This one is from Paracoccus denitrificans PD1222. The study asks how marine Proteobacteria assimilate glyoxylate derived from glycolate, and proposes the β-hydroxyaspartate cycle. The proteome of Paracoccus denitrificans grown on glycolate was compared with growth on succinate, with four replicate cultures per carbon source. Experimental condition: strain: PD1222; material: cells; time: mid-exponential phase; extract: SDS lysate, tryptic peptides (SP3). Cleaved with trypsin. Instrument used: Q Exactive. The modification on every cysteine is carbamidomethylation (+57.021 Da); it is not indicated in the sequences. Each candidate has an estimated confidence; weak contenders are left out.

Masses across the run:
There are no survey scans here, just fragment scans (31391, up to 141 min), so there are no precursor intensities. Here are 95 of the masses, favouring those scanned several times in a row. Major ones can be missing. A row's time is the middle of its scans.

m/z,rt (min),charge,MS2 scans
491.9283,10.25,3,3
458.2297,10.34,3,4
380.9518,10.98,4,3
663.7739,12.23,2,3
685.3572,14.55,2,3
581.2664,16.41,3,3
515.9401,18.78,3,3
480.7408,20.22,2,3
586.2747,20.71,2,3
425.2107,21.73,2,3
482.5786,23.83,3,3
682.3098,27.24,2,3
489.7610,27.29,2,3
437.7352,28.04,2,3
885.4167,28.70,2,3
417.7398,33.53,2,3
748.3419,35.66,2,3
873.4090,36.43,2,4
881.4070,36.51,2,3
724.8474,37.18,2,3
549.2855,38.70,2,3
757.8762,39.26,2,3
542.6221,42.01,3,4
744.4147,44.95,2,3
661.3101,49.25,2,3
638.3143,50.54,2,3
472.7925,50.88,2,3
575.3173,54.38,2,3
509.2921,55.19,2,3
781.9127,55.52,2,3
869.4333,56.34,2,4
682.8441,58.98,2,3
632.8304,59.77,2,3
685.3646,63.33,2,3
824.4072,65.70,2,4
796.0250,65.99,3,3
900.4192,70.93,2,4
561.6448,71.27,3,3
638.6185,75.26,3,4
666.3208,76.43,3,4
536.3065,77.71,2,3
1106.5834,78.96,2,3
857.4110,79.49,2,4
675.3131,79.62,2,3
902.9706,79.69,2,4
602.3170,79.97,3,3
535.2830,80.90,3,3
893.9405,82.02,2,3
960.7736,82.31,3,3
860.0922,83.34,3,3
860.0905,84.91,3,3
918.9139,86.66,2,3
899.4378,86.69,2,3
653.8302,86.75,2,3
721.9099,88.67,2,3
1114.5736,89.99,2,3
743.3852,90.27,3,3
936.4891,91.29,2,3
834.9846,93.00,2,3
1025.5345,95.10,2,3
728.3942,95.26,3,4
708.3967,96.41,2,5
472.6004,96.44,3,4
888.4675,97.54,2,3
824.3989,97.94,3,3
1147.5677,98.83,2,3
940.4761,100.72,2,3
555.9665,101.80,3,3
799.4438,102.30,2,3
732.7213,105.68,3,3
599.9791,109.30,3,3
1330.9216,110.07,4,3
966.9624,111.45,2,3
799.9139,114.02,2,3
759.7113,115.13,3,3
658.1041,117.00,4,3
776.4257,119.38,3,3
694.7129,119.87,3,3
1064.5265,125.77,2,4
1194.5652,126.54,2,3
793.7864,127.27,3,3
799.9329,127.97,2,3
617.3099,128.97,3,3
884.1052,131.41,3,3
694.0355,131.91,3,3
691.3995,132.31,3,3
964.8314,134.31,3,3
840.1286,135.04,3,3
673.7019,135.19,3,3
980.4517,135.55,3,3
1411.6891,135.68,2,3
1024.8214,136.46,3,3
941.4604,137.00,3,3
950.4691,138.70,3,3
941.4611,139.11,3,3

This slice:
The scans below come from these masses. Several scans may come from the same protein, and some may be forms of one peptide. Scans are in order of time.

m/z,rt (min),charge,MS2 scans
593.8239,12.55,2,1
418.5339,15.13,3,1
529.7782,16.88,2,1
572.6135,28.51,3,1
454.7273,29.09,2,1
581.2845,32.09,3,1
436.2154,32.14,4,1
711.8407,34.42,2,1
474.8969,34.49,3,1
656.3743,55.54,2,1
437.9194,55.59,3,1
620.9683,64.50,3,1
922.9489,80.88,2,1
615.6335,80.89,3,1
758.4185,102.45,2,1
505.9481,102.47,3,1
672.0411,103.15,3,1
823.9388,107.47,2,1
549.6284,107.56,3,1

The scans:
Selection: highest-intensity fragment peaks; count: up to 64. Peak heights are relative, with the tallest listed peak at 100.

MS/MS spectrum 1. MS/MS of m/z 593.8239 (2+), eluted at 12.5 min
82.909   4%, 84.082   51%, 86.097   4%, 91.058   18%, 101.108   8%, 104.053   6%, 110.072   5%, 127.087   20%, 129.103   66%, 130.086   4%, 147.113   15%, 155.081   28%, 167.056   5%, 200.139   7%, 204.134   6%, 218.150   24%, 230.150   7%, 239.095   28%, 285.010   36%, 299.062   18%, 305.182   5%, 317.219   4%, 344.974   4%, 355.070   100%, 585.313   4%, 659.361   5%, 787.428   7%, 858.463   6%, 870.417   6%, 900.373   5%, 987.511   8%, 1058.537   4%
Fragment matches: {"y1": 147.113, "y2": 218.150, "y3": 317.219, "y7": 659.361, "y9": 787.428, "y10": 858.463, "y11": 987.511, "y12": 1058.537, "b2": 200.139, "b10": 870.417, "y1-H2O": 129.103, "y1-NH3": 130.086, "a1": 101.108, "parent-NH3++": 585.313, "immonium K-NH3": 84.082}
Putative peptide: KAEAGAAAEAVAK
Confidence: secure, 99%
Protein: a variant or close relative of Histone family protein nucleoid-structuring protein H-NS (Pden_3156, A1B6U3)

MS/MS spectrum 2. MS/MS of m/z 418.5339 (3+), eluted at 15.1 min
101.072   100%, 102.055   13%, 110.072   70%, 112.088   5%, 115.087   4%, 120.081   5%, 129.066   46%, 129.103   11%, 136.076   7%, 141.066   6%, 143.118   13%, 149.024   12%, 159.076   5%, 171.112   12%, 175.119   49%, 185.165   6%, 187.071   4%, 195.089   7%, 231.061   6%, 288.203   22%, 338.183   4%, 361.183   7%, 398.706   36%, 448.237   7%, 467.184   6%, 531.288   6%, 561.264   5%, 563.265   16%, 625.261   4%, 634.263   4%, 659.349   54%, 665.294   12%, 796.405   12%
Fragment matches: {"y1": 175.119, "y2": 288.203, "y5": 531.288, "y7": 659.349, "y8": 796.405, "y8++": 398.706, "y9++": 448.237, "y11++": 563.265, "b2": 129.066, "b7-H2O": 634.263, "a2": 101.072, "internal AD-CO": 159.076, "internal AD": 187.071, "internal HG": 195.089, "internal DD": 231.061, "immonium E": 102.055, "immonium H": 110.072, "immonium R-NH3": 112.088}
Putative peptide: GADDVHGAGGELR
Confidence: secure, 99%
Protein: Glucose-methanol-choline oxidoreductase (Pden_1712, A1B2R5)

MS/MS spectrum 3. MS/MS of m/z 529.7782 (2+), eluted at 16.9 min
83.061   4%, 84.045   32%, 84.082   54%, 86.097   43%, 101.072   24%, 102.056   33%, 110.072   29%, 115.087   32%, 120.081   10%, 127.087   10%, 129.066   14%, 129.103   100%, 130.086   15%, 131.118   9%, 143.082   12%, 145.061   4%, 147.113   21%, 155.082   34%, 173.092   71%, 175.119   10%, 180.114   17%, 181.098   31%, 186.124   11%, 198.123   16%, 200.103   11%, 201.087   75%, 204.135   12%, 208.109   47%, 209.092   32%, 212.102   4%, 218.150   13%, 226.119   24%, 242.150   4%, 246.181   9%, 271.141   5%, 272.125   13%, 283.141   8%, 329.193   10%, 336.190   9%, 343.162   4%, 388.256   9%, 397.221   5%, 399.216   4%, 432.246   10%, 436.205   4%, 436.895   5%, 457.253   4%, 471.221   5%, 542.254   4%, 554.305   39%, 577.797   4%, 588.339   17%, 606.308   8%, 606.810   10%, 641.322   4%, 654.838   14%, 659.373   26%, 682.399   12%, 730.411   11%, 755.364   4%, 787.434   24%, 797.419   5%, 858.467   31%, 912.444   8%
Against scan 1, this peptide measures about 128.09 Da lighter. Recurring here: scan 1's y1, y2, y7, y9 and y10.
Fragment matches: {"y1": 147.113, "y2": 218.150, "y4": 388.256, "y6": 588.339, "y7": 659.373, "y8": 730.411, "y9": 787.434, "y10": 858.467, "b2": 201.087, "b3": 272.125, "b6": 471.221, "b7": 542.254, "b11": 912.444, "y1-H2O": 129.103, "y1-NH3": 130.086, "a2": 173.092, "internal AGA": 200.103, "internal AVA": 242.150, "internal AGAA": 271.141, "internal AAAE": 343.162, "immonium E-H2O": 84.045, "immonium K-NH3": 84.082, "immonium E": 102.056}
Putative peptide: AEAGAAAEAVAK
Confidence: secure, 99%
Protein: a variant or close relative of Histone family protein nucleoid-structuring protein H-NS (Pden_3156, A1B6U3)

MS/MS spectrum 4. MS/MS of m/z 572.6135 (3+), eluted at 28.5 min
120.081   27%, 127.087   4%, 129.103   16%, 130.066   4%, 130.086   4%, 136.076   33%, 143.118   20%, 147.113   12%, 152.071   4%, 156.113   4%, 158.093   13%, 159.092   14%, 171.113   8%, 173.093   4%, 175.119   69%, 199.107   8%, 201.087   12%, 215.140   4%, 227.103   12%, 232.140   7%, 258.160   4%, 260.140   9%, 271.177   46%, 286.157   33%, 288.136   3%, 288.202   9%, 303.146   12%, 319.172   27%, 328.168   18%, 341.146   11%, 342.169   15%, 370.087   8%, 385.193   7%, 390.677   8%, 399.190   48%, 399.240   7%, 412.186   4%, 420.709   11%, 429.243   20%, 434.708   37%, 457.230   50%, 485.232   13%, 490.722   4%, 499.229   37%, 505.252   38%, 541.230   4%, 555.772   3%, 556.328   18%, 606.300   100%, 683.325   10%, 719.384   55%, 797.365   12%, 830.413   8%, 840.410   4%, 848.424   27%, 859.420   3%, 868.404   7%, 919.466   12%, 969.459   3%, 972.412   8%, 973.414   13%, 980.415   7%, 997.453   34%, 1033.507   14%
Fragment matches: {"y1": 175.119, "y2": 232.140, "y3": 319.172, "y4": 505.252, "y5": 606.300, "y6": 719.384, "y7": 848.424, "y8": 919.466, "y9": 1033.507, "b3": 457.230, "b5": 683.325, "b5++": 342.169, "b6": 797.365, "b6++": 399.190, "b7": 868.404, "b7++": 434.708, "b8": 997.453, "b8++": 499.229, "b9++": 555.772, "y1-NH3": 158.093, "y7-H2O": 830.413, "b2-NH3": 303.146, "b6-NH3++": 390.677, "b8-NH3": 980.415, "b8-NH3++": 490.722, "a3": 429.243, "a7": 840.410, "a8": 969.459, "internal AE-CO": 173.093, "internal PE-CO": 199.107, "internal AE": 201.087, "internal IT": 215.140, "internal PE": 227.103, "internal TW-CO": 260.140, "internal TW": 288.136, "internal PEN": 341.146, "internal PENA": 412.186, "internal PENAE": 541.230, "immonium Y": 136.076, "immonium W": 159.092}
Putative peptide: YRHPENAEITWSGR
Confidence: secure, 99%
Protein: a variant or close relative of Histone family protein nucleoid-structuring protein H-NS (Pden_3156, A1B6U3)

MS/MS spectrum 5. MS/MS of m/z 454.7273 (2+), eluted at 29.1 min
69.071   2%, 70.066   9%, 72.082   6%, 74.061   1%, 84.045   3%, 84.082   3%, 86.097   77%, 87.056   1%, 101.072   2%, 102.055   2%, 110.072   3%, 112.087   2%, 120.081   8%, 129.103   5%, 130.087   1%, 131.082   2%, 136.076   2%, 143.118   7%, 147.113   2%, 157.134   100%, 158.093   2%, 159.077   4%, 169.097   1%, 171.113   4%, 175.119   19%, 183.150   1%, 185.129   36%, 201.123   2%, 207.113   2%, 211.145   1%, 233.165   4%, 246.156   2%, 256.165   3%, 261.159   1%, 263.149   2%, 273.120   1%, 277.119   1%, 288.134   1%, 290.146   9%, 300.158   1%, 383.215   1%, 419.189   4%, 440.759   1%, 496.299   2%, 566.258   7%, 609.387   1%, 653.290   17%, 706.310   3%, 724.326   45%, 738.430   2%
Fragment matches: {"y1": 175.119, "y2": 290.146, "y3": 419.189, "y4": 566.258, "y5": 653.290, "y6": 724.326, "b2": 185.129, "b3": 256.165, "y1-NH3": 158.093, "y2-NH3": 273.120, "y6-H2O": 706.310, "a2": 157.134, "internal AS-CO": 131.082, "internal AS": 159.077, "internal FE": 277.119, "immonium E-H2O": 84.045, "immonium L/I": 86.097, "immonium E": 102.055, "immonium R-NH3": 112.087, "immonium F": 120.081}
Putative peptide: AIASFEDR
Confidence: secure, 99%
Protein: Histone family protein nucleoid-structuring protein H-NS (Pden_3156, A1B6U3)

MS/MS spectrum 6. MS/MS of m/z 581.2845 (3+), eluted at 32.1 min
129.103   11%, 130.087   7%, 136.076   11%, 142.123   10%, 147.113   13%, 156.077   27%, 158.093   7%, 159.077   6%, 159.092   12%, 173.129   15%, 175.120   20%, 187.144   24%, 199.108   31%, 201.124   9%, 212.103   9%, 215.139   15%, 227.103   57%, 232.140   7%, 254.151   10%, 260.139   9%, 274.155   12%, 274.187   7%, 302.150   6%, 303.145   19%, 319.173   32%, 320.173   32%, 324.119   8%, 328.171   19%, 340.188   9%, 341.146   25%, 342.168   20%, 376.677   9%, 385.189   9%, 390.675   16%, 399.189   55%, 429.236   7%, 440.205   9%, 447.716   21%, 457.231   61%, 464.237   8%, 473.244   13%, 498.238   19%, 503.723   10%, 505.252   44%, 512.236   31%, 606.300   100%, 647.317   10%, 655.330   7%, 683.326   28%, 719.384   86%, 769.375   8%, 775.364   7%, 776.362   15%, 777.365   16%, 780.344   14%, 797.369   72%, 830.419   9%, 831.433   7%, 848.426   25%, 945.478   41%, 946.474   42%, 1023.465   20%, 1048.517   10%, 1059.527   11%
Fragment matches: {"y1": 175.120, "y2": 232.140, "y3": 319.173, "y4": 505.252, "y5": 606.300, "y6": 719.384, "y7": 848.426, "y8": 945.478, "y8++": 473.244, "y9": 1059.527, "b2": 320.173, "b3": 457.231, "b5": 683.326, "b5++": 342.168, "b6": 797.369, "b6++": 399.189, "b7++": 447.716, "b8": 1023.465, "b8++": 512.236, "y1-NH3": 158.093, "y3-NH3": 302.150, "y7-H2O": 830.419, "y8-H2O++": 464.237, "b2-NH3": 303.145, "b3-NH3": 440.205, "b6-NH3": 780.344, "b6-NH3++": 390.675, "b8-NH3++": 503.723, "b13-H2O++": 775.364, "a3": 429.236, "a5": 655.330, "a6": 769.375, "internal IT-CO": 187.144, "internal PE-CO": 199.108, "internal NP": 212.103, "internal IT": 215.139, "internal PE": 227.103, "internal PEI": 340.188, "internal PEN": 341.146, "immonium Y": 136.076, "immonium W": 159.092, "y8 isotope": 946.474}
Putative peptide: YRHPENPEITWSGR
Confidence: secure, 99%
Protein: Histone family protein nucleoid-structuring protein H-NS (Pden_3156, A1B6U3)

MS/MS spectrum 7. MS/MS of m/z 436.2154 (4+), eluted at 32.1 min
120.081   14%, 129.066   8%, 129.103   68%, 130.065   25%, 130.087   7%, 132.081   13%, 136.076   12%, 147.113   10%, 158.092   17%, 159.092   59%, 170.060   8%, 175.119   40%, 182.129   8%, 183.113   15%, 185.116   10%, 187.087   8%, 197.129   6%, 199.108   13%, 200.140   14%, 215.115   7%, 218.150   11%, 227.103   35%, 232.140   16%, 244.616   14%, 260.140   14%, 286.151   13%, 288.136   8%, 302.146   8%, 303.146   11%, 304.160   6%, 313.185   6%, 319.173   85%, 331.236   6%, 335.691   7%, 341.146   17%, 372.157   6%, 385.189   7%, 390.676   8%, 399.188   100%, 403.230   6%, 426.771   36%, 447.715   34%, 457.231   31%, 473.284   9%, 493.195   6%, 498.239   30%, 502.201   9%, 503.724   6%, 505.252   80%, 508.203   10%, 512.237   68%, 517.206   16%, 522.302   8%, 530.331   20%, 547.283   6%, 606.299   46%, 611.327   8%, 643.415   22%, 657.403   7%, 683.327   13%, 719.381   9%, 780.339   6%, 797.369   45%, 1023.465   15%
The same neutral mass as scan 6, in a different charge state and at about the same time. Recurring here: scan 6's b8, b8++, y1, y2, y3, y4, y5 and y6.
Fragment matches: {"y1": 175.119, "y2": 232.140, "y3": 319.173, "y4": 505.252, "y5": 606.299, "y6": 719.381, "b3": 457.231, "b5": 683.327, "b6": 797.369, "b6++": 399.188, "b7++": 447.715, "b8": 1023.465, "b8++": 512.237, "y1-NH3": 158.092, "y2-NH3": 215.115, "y3-NH3": 302.146, "y4-NH3++": 244.616, "b2-NH3": 303.146, "b6-NH3": 780.339, "b6-NH3++": 390.676, "b8-NH3++": 503.724, "internal PE-CO": 199.108, "internal PE": 227.103, "internal TW-CO": 260.140, "internal TW": 288.136, "internal PEN": 341.146, "immonium Y": 136.076, "immonium W": 159.092}
Putative peptide: YRHPENPEITWSGR
Confidence: secure, 99%
Protein: Histone family protein nucleoid-structuring protein H-NS (Pden_3156, A1B6U3)

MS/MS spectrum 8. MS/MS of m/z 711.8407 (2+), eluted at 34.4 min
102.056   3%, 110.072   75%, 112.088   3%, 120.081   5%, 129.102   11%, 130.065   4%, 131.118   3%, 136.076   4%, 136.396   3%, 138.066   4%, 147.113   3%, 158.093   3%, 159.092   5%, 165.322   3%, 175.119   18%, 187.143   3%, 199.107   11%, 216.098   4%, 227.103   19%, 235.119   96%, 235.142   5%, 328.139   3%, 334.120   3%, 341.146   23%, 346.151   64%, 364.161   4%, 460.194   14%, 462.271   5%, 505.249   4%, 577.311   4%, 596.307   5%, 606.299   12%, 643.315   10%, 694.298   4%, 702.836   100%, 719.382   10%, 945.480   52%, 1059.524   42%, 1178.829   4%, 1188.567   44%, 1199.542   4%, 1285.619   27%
Compared with scan 6, this peptide measures about 319.16 Da lighter. Shared peaks include that scan's y1, y4, y5, y6, y8 and y9. Moved by the same mass: that scan's b5 to 364.161 (b3 here).
Fragment matches: {"y1": 175.119, "y4": 505.249, "y5": 606.299, "y6": 719.382, "y8": 945.480, "y9": 1059.524, "y10": 1188.567, "y11": 1285.619, "y11++": 643.315, "b2": 235.119, "b3": 364.161, "y1-NH3": 158.093, "b3-H2O": 346.151, "b4-H2O": 460.194, "parent-H2O++": 702.836, "internal PE-CO": 199.107, "internal PE": 227.103, "internal PEN": 341.146, "immonium E": 102.056, "immonium H": 110.072, "immonium R-NH3": 112.088, "immonium W": 159.092}
Putative peptide: HPENPEITWSGR
Confidence: secure, 99%
Protein: Histone family protein nucleoid-structuring protein H-NS (Pden_3156, A1B6U3)

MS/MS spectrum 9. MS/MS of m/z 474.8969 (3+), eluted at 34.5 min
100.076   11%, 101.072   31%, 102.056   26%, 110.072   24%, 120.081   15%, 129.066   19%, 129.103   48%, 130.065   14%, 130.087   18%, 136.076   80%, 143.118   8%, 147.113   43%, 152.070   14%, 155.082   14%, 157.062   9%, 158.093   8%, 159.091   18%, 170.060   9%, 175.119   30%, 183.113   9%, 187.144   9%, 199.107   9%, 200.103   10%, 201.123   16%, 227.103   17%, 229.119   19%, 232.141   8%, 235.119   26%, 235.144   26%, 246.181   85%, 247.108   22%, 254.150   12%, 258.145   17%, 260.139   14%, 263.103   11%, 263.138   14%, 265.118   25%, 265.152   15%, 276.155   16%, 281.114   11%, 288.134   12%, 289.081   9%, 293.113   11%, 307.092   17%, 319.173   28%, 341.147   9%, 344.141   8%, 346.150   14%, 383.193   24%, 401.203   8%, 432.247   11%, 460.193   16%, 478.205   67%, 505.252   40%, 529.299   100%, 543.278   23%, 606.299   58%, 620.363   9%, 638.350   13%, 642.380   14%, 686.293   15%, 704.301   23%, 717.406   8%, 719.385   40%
The same neutral mass as scan 8, in a different charge state and at about the same time. Shared peaks include that scan's b2, y1, y4, y5 and y6.
Fragment matches: {"y1": 175.119, "y2": 232.141, "y3": 319.173, "y4": 505.252, "y5": 606.299, "y6": 719.385, "b2": 235.119, "b4": 478.205, "b5++": 288.134, "b6": 704.301, "y1-NH3": 158.093, "b3-H2O": 346.150, "b4-H2O": 460.193, "b6-H2O": 686.293, "b6-NH3++": 344.141, "internal PEN": 341.147, "immonium E": 102.056, "immonium H": 110.072, "immonium W": 159.091}
Putative peptide: HPENPEITWSGR
Confidence: secure, 99%
Protein: Histone family protein nucleoid-structuring protein H-NS (Pden_3156, A1B6U3)

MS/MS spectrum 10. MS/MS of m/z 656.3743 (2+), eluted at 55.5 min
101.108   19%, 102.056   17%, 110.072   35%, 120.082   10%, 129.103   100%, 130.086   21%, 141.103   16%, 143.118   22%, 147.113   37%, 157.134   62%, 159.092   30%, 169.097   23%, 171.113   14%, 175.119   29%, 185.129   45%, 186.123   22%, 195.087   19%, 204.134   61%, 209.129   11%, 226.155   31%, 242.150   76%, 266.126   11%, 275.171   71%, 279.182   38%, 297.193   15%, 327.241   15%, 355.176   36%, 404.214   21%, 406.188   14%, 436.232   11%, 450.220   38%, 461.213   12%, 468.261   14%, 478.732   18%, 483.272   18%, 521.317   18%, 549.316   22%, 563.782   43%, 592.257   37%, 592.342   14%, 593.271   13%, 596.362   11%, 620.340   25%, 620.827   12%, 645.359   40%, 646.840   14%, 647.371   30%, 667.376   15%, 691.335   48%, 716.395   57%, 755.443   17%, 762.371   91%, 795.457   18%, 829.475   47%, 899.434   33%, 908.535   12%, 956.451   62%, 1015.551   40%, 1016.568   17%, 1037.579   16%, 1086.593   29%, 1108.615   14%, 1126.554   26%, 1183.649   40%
Fragment matches: {"y1": 147.113, "y2": 204.134, "y3": 275.171, "y4": 404.214, "y7": 645.359, "y8": 716.395, "y9": 829.475, "y10": 1015.551, "y11": 1086.593, "y12": 1183.649, "b2": 226.155, "b3": 297.193, "b4": 483.272, "b5": 596.362, "b8": 795.457, "b9": 908.535, "b10": 1037.579, "b11": 1108.615, "y1-H2O": 129.103, "y1-NH3": 130.086, "y2-H2O": 186.123, "b2-NH3": 209.129, "b3-H2O": 279.182, "a1": 101.108, "parent-H2O++": 647.371, "internal PAW": 355.176, "internal PAWI": 468.261, "immonium E": 102.056, "immonium W": 159.092}
Putative peptide: KPAWIAGALEAGK
Confidence: secure, 99%
Protein: Histone family protein nucleoid-structuring protein H-NS (Pden_3156, A1B6U3)
Probably mixed in: ALGLGHAVWCAR/2 at m/z 655.84, with y1 175.119, b2 185.129, b3 242.150, y3 406.188, b6 549.316, y5 691.335, y6 762.371, y7 899.434, y8 956.451, y10 1126.554

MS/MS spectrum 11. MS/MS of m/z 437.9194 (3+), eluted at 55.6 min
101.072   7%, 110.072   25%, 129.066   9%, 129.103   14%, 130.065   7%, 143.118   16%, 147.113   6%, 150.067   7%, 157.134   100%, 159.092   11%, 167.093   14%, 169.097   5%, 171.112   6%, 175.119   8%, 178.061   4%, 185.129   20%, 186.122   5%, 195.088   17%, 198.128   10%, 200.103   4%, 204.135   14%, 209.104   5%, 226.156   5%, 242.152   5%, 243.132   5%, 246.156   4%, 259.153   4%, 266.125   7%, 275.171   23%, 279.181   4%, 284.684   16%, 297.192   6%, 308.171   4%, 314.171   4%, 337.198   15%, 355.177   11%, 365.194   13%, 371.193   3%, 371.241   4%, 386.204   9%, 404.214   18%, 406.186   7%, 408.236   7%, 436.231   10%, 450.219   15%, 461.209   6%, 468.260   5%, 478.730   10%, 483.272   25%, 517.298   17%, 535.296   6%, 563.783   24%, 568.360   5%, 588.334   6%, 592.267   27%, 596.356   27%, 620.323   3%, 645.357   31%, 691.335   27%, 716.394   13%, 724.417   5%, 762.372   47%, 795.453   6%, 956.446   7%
Same neutral mass as scan 10, at another charge and at about the same time. The peaks in common include scan 10's b5, b8, y1, y2, y3, y4, y7 and y8.
Fragment matches: {"y1": 147.113, "y2": 204.135, "y3": 275.171, "y4": 404.214, "y5": 517.298, "y5++": 259.153, "y6": 588.334, "y7": 645.357, "y8": 716.394, "b2": 226.156, "b3": 297.192, "b4": 483.272, "b5": 596.356, "b7": 724.417, "b8": 795.453, "y1-H2O": 129.103, "y2-H2O": 186.122, "y4-H2O": 386.204, "b3-H2O": 279.181, "a5": 568.360, "internal AGA": 200.103, "internal ALE": 314.171, "internal PAW": 355.177, "internal GALE": 371.193, "internal PAWI": 468.260, "immonium W": 159.092}
Putative peptide: KPAWIAGALEAGK
Confidence: secure, 99%
Protein: Histone family protein nucleoid-structuring protein H-NS (Pden_3156, A1B6U3)
Probably mixed in: ALGLGHAVWCAR/3 at m/z 437.56, with y1 175.119, b2 185.129, b3 242.152, y2 246.156, y3 406.186, y4 592.267, y5 691.335, y6 762.372, y8 956.446

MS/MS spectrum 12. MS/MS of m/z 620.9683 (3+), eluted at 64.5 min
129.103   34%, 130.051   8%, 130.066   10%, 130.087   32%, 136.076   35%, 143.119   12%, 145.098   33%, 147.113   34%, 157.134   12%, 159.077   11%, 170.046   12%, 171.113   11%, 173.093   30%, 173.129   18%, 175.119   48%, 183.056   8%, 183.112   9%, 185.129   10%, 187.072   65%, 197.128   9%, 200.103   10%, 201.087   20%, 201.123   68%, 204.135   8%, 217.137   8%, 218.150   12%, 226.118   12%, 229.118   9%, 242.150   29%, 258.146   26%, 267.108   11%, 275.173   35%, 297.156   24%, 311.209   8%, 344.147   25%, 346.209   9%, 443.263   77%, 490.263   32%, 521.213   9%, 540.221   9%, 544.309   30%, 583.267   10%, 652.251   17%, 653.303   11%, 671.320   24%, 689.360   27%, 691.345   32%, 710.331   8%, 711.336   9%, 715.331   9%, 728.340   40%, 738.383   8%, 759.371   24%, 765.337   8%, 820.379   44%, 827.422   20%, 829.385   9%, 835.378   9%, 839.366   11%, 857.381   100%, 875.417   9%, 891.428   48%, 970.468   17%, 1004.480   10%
Fragment matches: {"y1": 147.113, "y2": 275.173, "y3": 346.209, "y4": 443.263, "y5": 544.309, "y6": 691.345, "y7": 820.379, "y8": 891.428, "b2": 267.108, "b6": 671.320, "b7": 728.340, "b8": 857.381, "b9": 970.468, "y1-H2O": 129.103, "y1-NH3": 130.087, "y2-NH3": 258.146, "b5-H2O": 540.221, "b6-H2O": 653.303, "b7-H2O": 710.331, "b8-H2O": 839.366, "a8": 829.385, "internal LG-CO": 143.119, "internal LA-CO": 157.134, "internal GE-CO": 159.077, "internal LG": 171.113, "internal AE-CO": 173.093, "internal SL-CO": 173.129, "internal SL-H2O": 183.112, "internal LA": 185.129, "internal GE": 187.072, "internal AQ": 200.103, "internal AE": 201.087, "internal SL": 201.123, "internal PAQ": 297.156}
Putative peptide: EHGFSLGELAEM[+15.9949]TPAQK
Confidence: probable, 90%
Protein: Histone family protein nucleoid-structuring protein H-NS (Pden_3156, A1B6U3)

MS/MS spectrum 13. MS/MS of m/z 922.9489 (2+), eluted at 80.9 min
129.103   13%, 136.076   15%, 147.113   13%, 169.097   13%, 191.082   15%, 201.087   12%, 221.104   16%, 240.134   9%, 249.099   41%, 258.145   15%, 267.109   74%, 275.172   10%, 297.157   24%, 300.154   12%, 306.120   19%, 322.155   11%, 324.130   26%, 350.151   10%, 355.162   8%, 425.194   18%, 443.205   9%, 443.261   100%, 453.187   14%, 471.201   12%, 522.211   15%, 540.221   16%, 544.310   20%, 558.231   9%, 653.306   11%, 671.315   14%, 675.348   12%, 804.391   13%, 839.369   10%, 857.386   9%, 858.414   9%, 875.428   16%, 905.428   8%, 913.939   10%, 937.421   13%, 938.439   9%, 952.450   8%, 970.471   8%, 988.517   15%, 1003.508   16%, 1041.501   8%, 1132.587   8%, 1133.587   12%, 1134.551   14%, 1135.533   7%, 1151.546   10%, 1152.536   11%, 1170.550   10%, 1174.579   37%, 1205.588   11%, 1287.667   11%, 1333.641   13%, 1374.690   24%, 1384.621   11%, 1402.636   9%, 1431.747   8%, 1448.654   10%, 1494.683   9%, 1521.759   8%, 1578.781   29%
Against scan 12, the neutral mass is about 16.00 Da lighter. Recurring here: that scan's b2, b6, b8, b9, y1, y2, y4 and y5. Shifted by that mass: that scan's y6 to 675.348, y7 to 804.391, y8 to 875.428.
Fragment matches: {"y1": 147.113, "y2": 275.172, "y4": 443.261, "y5": 544.310, "y6": 675.348, "y7": 804.391, "y8": 875.428, "y9": 988.517, "y11": 1174.579, "y12": 1287.667, "y13": 1374.690, "y14": 1521.759, "y15": 1578.781, "y16++": 858.414, "b2": 267.109, "b3": 324.130, "b4": 471.201, "b5": 558.231, "b6": 671.315, "b8": 857.386, "b9": 970.471, "b10": 1041.501, "b11": 1170.550, "b13": 1402.636, "y1-H2O": 129.103, "y2-NH3": 258.145, "b2-H2O": 249.099, "b3-H2O": 306.120, "b4-H2O": 453.187, "b5-H2O": 540.221, "b6-H2O": 653.306, "b8-H2O": 839.369, "b9-H2O": 952.450, "b11-H2O": 1152.536, "b13-H2O": 1384.621, "a4": 443.205, "parent-H2O++": 913.939, "internal PA": 169.097, "internal AE": 201.087, "internal PAQ": 297.157, "internal LGE": 300.154}
Putative peptide: EHGFSLGELAEMTPAQK
Confidence: secure, 99%
Protein: Histone family protein nucleoid-structuring protein H-NS (Pden_3156, A1B6U3)
Probably mixed in: VGPAADGAAMGTDLAEELR/2 at m/z 922.45, with y9 1003.508, y10 1134.551, y11 1205.588, y13 1333.641

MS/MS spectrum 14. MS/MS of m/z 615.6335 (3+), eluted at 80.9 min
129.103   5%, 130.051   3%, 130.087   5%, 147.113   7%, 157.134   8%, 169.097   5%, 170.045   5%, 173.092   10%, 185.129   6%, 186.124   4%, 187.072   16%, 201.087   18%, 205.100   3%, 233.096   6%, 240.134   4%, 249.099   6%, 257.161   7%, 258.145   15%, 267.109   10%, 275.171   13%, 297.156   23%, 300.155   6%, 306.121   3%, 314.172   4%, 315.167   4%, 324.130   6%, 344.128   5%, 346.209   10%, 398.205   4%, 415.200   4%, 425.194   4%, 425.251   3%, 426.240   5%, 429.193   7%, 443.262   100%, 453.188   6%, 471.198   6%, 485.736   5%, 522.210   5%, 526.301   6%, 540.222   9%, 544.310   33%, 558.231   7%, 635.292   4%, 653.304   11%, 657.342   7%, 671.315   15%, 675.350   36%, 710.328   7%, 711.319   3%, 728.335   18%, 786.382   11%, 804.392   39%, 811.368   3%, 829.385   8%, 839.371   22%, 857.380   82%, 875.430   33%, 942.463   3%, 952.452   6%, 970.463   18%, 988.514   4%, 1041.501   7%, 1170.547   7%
Same neutral mass as scan 13, in a different charge state and at about the same time. Shared peaks include scan 13's y1, y2, y4, y5, y6, y7, y8 and y9.
Fragment matches: {"y1": 147.113, "y2": 275.171, "y3": 346.209, "y4": 443.262, "y5": 544.310, "y6": 675.350, "y7": 804.392, "y8": 875.430, "y9": 988.514, "b2": 267.109, "b3": 324.130, "b4": 471.198, "b5": 558.231, "b6": 671.315, "b7": 728.335, "b8": 857.380, "b8++": 429.193, "b9": 970.463, "b9++": 485.736, "b10": 1041.501, "b11": 1170.547, "y1-H2O": 129.103, "y1-NH3": 130.087, "y2-H2O": 257.161, "y2-NH3": 258.145, "y4-H2O": 425.251, "y5-H2O": 526.301, "y6-H2O": 657.342, "y7-H2O": 786.382, "b2-H2O": 249.099, "b3-H2O": 306.121, "b4-H2O": 453.188, "b5-H2O": 540.222, "b6-H2O": 653.304, "b7-H2O": 710.328, "b8-H2O": 839.371, "b9-H2O": 952.452, "a8": 829.385, "a9": 942.463, "internal LA-CO": 157.134, "internal PA": 169.097, "internal AE-CO": 173.092, "internal LA": 185.129, "internal GE": 187.072, "internal AE": 201.087, "internal MT-CO": 205.100, "internal MT": 233.096, "internal PAQ": 297.156, "internal LGE": 300.155, "internal ELA": 314.172, "internal TPAQ": 398.205}
Putative peptide: EHGFSLGELAEMTPAQK
Confidence: secure, 99%
Protein: Histone family protein nucleoid-structuring protein H-NS (Pden_3156, A1B6U3)

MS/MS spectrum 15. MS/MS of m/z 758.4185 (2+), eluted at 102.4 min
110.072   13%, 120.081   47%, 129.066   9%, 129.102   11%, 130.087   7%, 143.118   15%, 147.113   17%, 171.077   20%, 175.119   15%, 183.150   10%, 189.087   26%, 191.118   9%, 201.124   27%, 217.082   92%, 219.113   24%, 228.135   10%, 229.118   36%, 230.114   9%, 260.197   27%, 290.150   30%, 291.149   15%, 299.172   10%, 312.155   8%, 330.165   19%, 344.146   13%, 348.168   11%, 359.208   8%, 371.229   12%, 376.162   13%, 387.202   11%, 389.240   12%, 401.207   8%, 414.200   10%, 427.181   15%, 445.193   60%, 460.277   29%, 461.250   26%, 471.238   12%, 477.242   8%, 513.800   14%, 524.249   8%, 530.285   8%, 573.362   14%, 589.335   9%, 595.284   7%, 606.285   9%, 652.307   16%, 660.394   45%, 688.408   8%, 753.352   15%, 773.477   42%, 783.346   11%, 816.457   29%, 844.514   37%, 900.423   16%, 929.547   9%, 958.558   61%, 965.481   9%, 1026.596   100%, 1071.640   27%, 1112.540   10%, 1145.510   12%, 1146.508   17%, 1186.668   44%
Fragment matches: {"y1": 147.113, "y2": 260.197, "y3": 389.240, "y4": 460.277, "y5": 573.362, "y6": 660.394, "y7": 773.477, "y8": 844.514, "y9": 958.558, "y10": 1071.640, "y11": 1186.668, "b2": 217.082, "b3": 330.165, "b4": 445.193, "y1-H2O": 129.102, "y1-NH3": 130.087, "y3-H2O": 371.229, "b3-H2O": 312.155, "b4-H2O": 427.181, "a2": 189.087, "internal LS": 201.124, "internal LN": 228.135, "internal DI": 229.118, "internal LNA": 299.172, "internal DID": 344.146, "internal SLAE": 401.207, "internal DLNA": 414.200}
Putative peptide: TDIDLNALSLAELK
Confidence: secure, 99%
Protein: Histone family protein nucleoid-structuring protein H-NS (Pden_3156, A1B6U3)
Probably mixed in: HSDALAGMTQINMFFENSTR/3 at m/z 757.35, with y1 175.119, y4 477.242, b5 524.249, b6 595.284, y5 606.285, b7 652.307, y6 753.352, b8 783.346, y7 900.423, y9 1145.510

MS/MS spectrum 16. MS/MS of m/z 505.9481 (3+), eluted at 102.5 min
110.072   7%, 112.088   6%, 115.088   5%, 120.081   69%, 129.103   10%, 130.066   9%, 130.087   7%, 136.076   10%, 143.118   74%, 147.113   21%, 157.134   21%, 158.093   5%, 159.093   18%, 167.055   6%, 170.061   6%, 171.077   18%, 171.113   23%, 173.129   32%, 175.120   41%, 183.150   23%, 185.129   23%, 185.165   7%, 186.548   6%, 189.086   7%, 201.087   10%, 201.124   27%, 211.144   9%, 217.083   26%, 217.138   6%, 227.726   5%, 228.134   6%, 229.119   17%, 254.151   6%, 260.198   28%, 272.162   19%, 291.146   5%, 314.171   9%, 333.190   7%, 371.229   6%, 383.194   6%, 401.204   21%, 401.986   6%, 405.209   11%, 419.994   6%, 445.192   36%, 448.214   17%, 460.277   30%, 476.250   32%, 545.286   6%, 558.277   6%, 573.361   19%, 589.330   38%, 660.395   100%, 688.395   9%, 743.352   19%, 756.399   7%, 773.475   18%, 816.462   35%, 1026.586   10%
Same neutral mass as scan 15, at another charge and at about the same time. The peaks in common include scan 15's b2, b4, y1, y2, y4, y5, y6 and y7.
Fragment matches: {"y1": 147.113, "y2": 260.198, "y4": 460.277, "y5": 573.361, "y6": 660.395, "y7": 773.475, "b2": 217.083, "b4": 445.192, "b5": 558.277, "b7": 743.352, "y1-H2O": 129.103, "y1-NH3": 130.087, "y3-H2O": 371.229, "a2": 189.086, "internal ALS-H2O": 254.151, "internal ALS": 272.162, "internal LAE": 314.171, "internal SLAE": 401.204}
Putative peptide: TDIDLNALSLAELK
Confidence: secure, 99%
Protein: Histone family protein nucleoid-structuring protein H-NS (Pden_3156, A1B6U3)

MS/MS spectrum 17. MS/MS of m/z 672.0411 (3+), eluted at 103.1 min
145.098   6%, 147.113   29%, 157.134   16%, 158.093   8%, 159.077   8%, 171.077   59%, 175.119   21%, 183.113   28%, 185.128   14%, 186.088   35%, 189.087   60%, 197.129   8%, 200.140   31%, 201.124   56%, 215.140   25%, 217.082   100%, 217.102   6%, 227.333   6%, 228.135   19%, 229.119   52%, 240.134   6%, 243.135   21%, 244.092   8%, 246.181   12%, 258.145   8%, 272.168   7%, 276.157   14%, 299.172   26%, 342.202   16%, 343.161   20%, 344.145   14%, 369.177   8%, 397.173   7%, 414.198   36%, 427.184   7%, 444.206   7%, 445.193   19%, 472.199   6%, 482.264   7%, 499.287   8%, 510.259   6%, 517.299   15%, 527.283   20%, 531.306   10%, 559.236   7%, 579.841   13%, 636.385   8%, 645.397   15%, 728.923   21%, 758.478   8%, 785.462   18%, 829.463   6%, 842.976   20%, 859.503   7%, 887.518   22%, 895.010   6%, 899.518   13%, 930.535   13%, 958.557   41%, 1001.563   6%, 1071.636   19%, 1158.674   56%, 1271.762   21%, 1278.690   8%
Relative to scan 16, the neutral mass is about 498.28 Da heavier. Shared peaks include scan 16's b2, b4 and y1. Moved by the same mass: scan 16's y2 to 758.478 (y6 here), y4 to 958.557 (y8 here), y5 to 1071.636 (y9 here), y6 to 1158.674 (y10 here), y7 to 1271.762 (y11 here).
Fragment matches: {"y1": 147.113, "y2": 276.157, "y4": 517.299, "y5": 645.397, "y6": 758.478, "y7": 887.518, "y8": 958.557, "y9": 1071.636, "y10": 1158.674, "y10++": 579.841, "y11": 1271.762, "y11++": 636.385, "y13++": 728.923, "y14++": 785.462, "y15++": 842.976, "y16++": 899.518, "b2": 217.082, "b4": 445.193, "y2-H2O": 258.145, "y4-H2O": 499.287, "b4-H2O": 427.184, "a2": 189.087, "internal AL-CO": 157.134, "internal NA-CO": 158.093, "internal LS-H2O": 183.113, "internal AL": 185.128, "internal NA": 186.088, "internal LN-CO": 200.140, "internal LS": 201.124, "internal EL-CO": 215.140, "internal LN": 228.135, "internal DI": 229.119, "internal EL": 243.135, "internal LNA": 299.172, "internal IDL": 342.202, "internal DLN": 343.161, "internal DID": 344.145, "internal DLNA": 414.198}
Putative peptide: TDIDLNALSLAELKQLEK
Confidence: secure, 99%
Protein: Histone family protein nucleoid-structuring protein H-NS (Pden_3156, A1B6U3)

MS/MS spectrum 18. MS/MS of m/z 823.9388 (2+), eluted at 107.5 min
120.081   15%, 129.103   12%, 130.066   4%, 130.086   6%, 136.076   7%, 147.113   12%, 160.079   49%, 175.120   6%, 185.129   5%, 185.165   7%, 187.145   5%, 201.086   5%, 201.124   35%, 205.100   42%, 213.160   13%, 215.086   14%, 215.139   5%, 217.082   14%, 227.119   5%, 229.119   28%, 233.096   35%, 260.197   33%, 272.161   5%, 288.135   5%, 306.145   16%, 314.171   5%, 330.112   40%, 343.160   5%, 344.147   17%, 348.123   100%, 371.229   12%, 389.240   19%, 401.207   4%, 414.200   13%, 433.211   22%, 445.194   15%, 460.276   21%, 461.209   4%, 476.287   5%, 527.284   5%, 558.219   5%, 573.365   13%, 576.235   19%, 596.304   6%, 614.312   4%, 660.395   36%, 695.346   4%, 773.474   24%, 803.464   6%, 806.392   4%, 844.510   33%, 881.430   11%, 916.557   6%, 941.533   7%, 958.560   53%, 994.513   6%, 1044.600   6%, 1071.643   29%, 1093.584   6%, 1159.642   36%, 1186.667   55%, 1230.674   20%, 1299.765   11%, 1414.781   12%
Relative to scan 16, the neutral mass is about 131.04 Da heavier. Shared peaks include that scan's y1, y2, y4, y5, y6 and y7. Moved by the same mass: that scan's b2 to 348.123 (b3 here), b4 to 576.235 (b5 here).
Fragment matches: {"y1": 147.113, "y2": 260.197, "y3": 389.240, "y4": 460.276, "y5": 573.365, "y6": 660.395, "y7": 773.474, "y8": 844.510, "y9": 958.560, "y10": 1071.643, "y11": 1186.667, "y12": 1299.765, "y13": 1414.781, "b2": 233.096, "b3": 348.123, "b4": 461.209, "b5": 576.235, "y1-H2O": 129.103, "y1-NH3": 130.086, "y3-H2O": 371.229, "y9-NH3": 941.533, "b2-H2O": 215.086, "b3-H2O": 330.112, "b5-H2O": 558.219, "a2": 205.100, "a4": 433.211, "internal AL": 185.129, "internal AE": 201.086, "internal LS": 201.124, "internal TD": 217.082, "internal DI": 229.119, "internal ALS": 272.161, "internal LAE": 314.171, "internal DLN": 343.160, "internal DID": 344.147, "internal SLAE": 401.207, "internal DLNA": 414.200, "internal TDID": 445.194}
Putative peptide: MTDIDLNALSLAELK
Confidence: secure, 99%
Protein: Histone family protein nucleoid-structuring protein H-NS (Pden_3156, A1B6U3)

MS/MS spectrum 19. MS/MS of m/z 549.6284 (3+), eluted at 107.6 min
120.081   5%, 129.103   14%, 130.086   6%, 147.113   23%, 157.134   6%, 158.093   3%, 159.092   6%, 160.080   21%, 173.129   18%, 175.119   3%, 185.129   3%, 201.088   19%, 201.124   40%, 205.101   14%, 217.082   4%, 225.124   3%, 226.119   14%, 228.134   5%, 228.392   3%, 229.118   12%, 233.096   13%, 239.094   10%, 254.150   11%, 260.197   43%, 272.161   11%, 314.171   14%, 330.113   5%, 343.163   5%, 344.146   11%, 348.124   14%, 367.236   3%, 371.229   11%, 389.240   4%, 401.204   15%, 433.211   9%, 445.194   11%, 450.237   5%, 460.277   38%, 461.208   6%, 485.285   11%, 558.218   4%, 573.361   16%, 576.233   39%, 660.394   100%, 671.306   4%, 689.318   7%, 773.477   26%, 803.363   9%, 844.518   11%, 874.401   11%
Same neutral mass as scan 18, at another charge and at about the same time. Recurring here: that scan's y1, y2, y3, y4, y5, y6, y7 and y8.
Fragment matches: {"y1": 147.113, "y2": 260.197, "y3": 389.240, "y4": 460.277, "y5": 573.361, "y6": 660.394, "y7": 773.477, "y8": 844.518, "b2": 233.096, "b3": 348.124, "b4": 461.208, "b5": 576.233, "b6": 689.318, "b7": 803.363, "b8": 874.401, "y1-H2O": 129.103, "y1-NH3": 130.086, "y3-H2O": 371.229, "b3-H2O": 330.113, "b5-H2O": 558.218, "b6-H2O": 671.306, "a2": 205.101, "a4": 433.211, "internal AL-CO": 157.134, "internal LS-CO": 173.129, "internal AL": 185.129, "internal AE": 201.088, "internal LS": 201.124, "internal TD": 217.082, "internal LN": 228.134, "internal DI": 229.118, "internal ALS-H2O": 254.150, "internal ALS": 272.161, "internal LAE": 314.171, "internal DLN": 343.163, "internal DID": 344.146, "internal SLAE": 401.204, "internal TDID": 445.194}
Putative peptide: MTDIDLNALSLAELK
Confidence: secure, 99%
Protein: Histone family protein nucleoid-structuring protein H-NS (Pden_3156, A1B6U3)

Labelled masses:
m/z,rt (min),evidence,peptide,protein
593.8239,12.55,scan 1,KAEAGAAAEAVAK,a variant or close relative of Histone family protein nucleoid-structuring protein H-NS (A1B6U3)
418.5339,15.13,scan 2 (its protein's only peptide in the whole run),GADDVHGAGGELR,Glucose-methanol-choline oxidoreductase (A1B2R5) (rests on one peptide)
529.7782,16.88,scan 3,AEAGAAAEAVAK,a variant or close relative of Histone family protein nucleoid-structuring protein H-NS (A1B6U3)
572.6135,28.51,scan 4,YRHPENAEITWSGR,a variant or close relative of Histone family protein nucleoid-structuring protein H-NS (A1B6U3)
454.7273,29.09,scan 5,AIASFEDR,Histone family protein nucleoid-structuring protein H-NS (A1B6U3)
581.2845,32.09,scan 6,YRHPENPEITWSGR,Histone family protein nucleoid-structuring protein H-NS (A1B6U3)
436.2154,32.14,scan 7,YRHPENPEITWSGR,Histone family protein nucleoid-structuring protein H-NS (A1B6U3)
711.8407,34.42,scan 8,HPENPEITWSGR,Histone family protein nucleoid-structuring protein H-NS (A1B6U3)
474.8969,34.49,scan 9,HPENPEITWSGR,Histone family protein nucleoid-structuring protein H-NS (A1B6U3)
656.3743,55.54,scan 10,KPAWIAGALEAGK,Histone family protein nucleoid-structuring protein H-NS (A1B6U3)
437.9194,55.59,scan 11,KPAWIAGALEAGK,Histone family protein nucleoid-structuring protein H-NS (A1B6U3)
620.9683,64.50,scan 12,EHGFSLGELAEM[+15.9949]TPAQK,Histone family protein nucleoid-structuring protein H-NS (A1B6U3)
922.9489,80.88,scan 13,EHGFSLGELAEMTPAQK,Histone family protein nucleoid-structuring protein H-NS (A1B6U3)
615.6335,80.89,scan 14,EHGFSLGELAEMTPAQK,Histone family protein nucleoid-structuring protein H-NS (A1B6U3)
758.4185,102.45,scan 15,TDIDLNALSLAELK,Histone family protein nucleoid-structuring protein H-NS (A1B6U3)
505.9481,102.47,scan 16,TDIDLNALSLAELK,Histone family protein nucleoid-structuring protein H-NS (A1B6U3)
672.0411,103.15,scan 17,TDIDLNALSLAELKQLEK,Histone family protein nucleoid-structuring protein H-NS (A1B6U3)
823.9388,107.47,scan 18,MTDIDLNALSLAELK,Histone family protein nucleoid-structuring protein H-NS (A1B6U3)
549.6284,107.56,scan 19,MTDIDLNALSLAELK,Histone family protein nucleoid-structuring protein H-NS (A1B6U3)

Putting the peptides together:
- Scans 1, 3, 4, 5, 6, 7, 8, 9, 10, 11, 12, 13, 14, 15, 16, 17, 18 and 19: 11 peptides of Histone family protein nucleoid-structuring protein H-NS (Pden_3156, A1B6U3) or of its close relatives.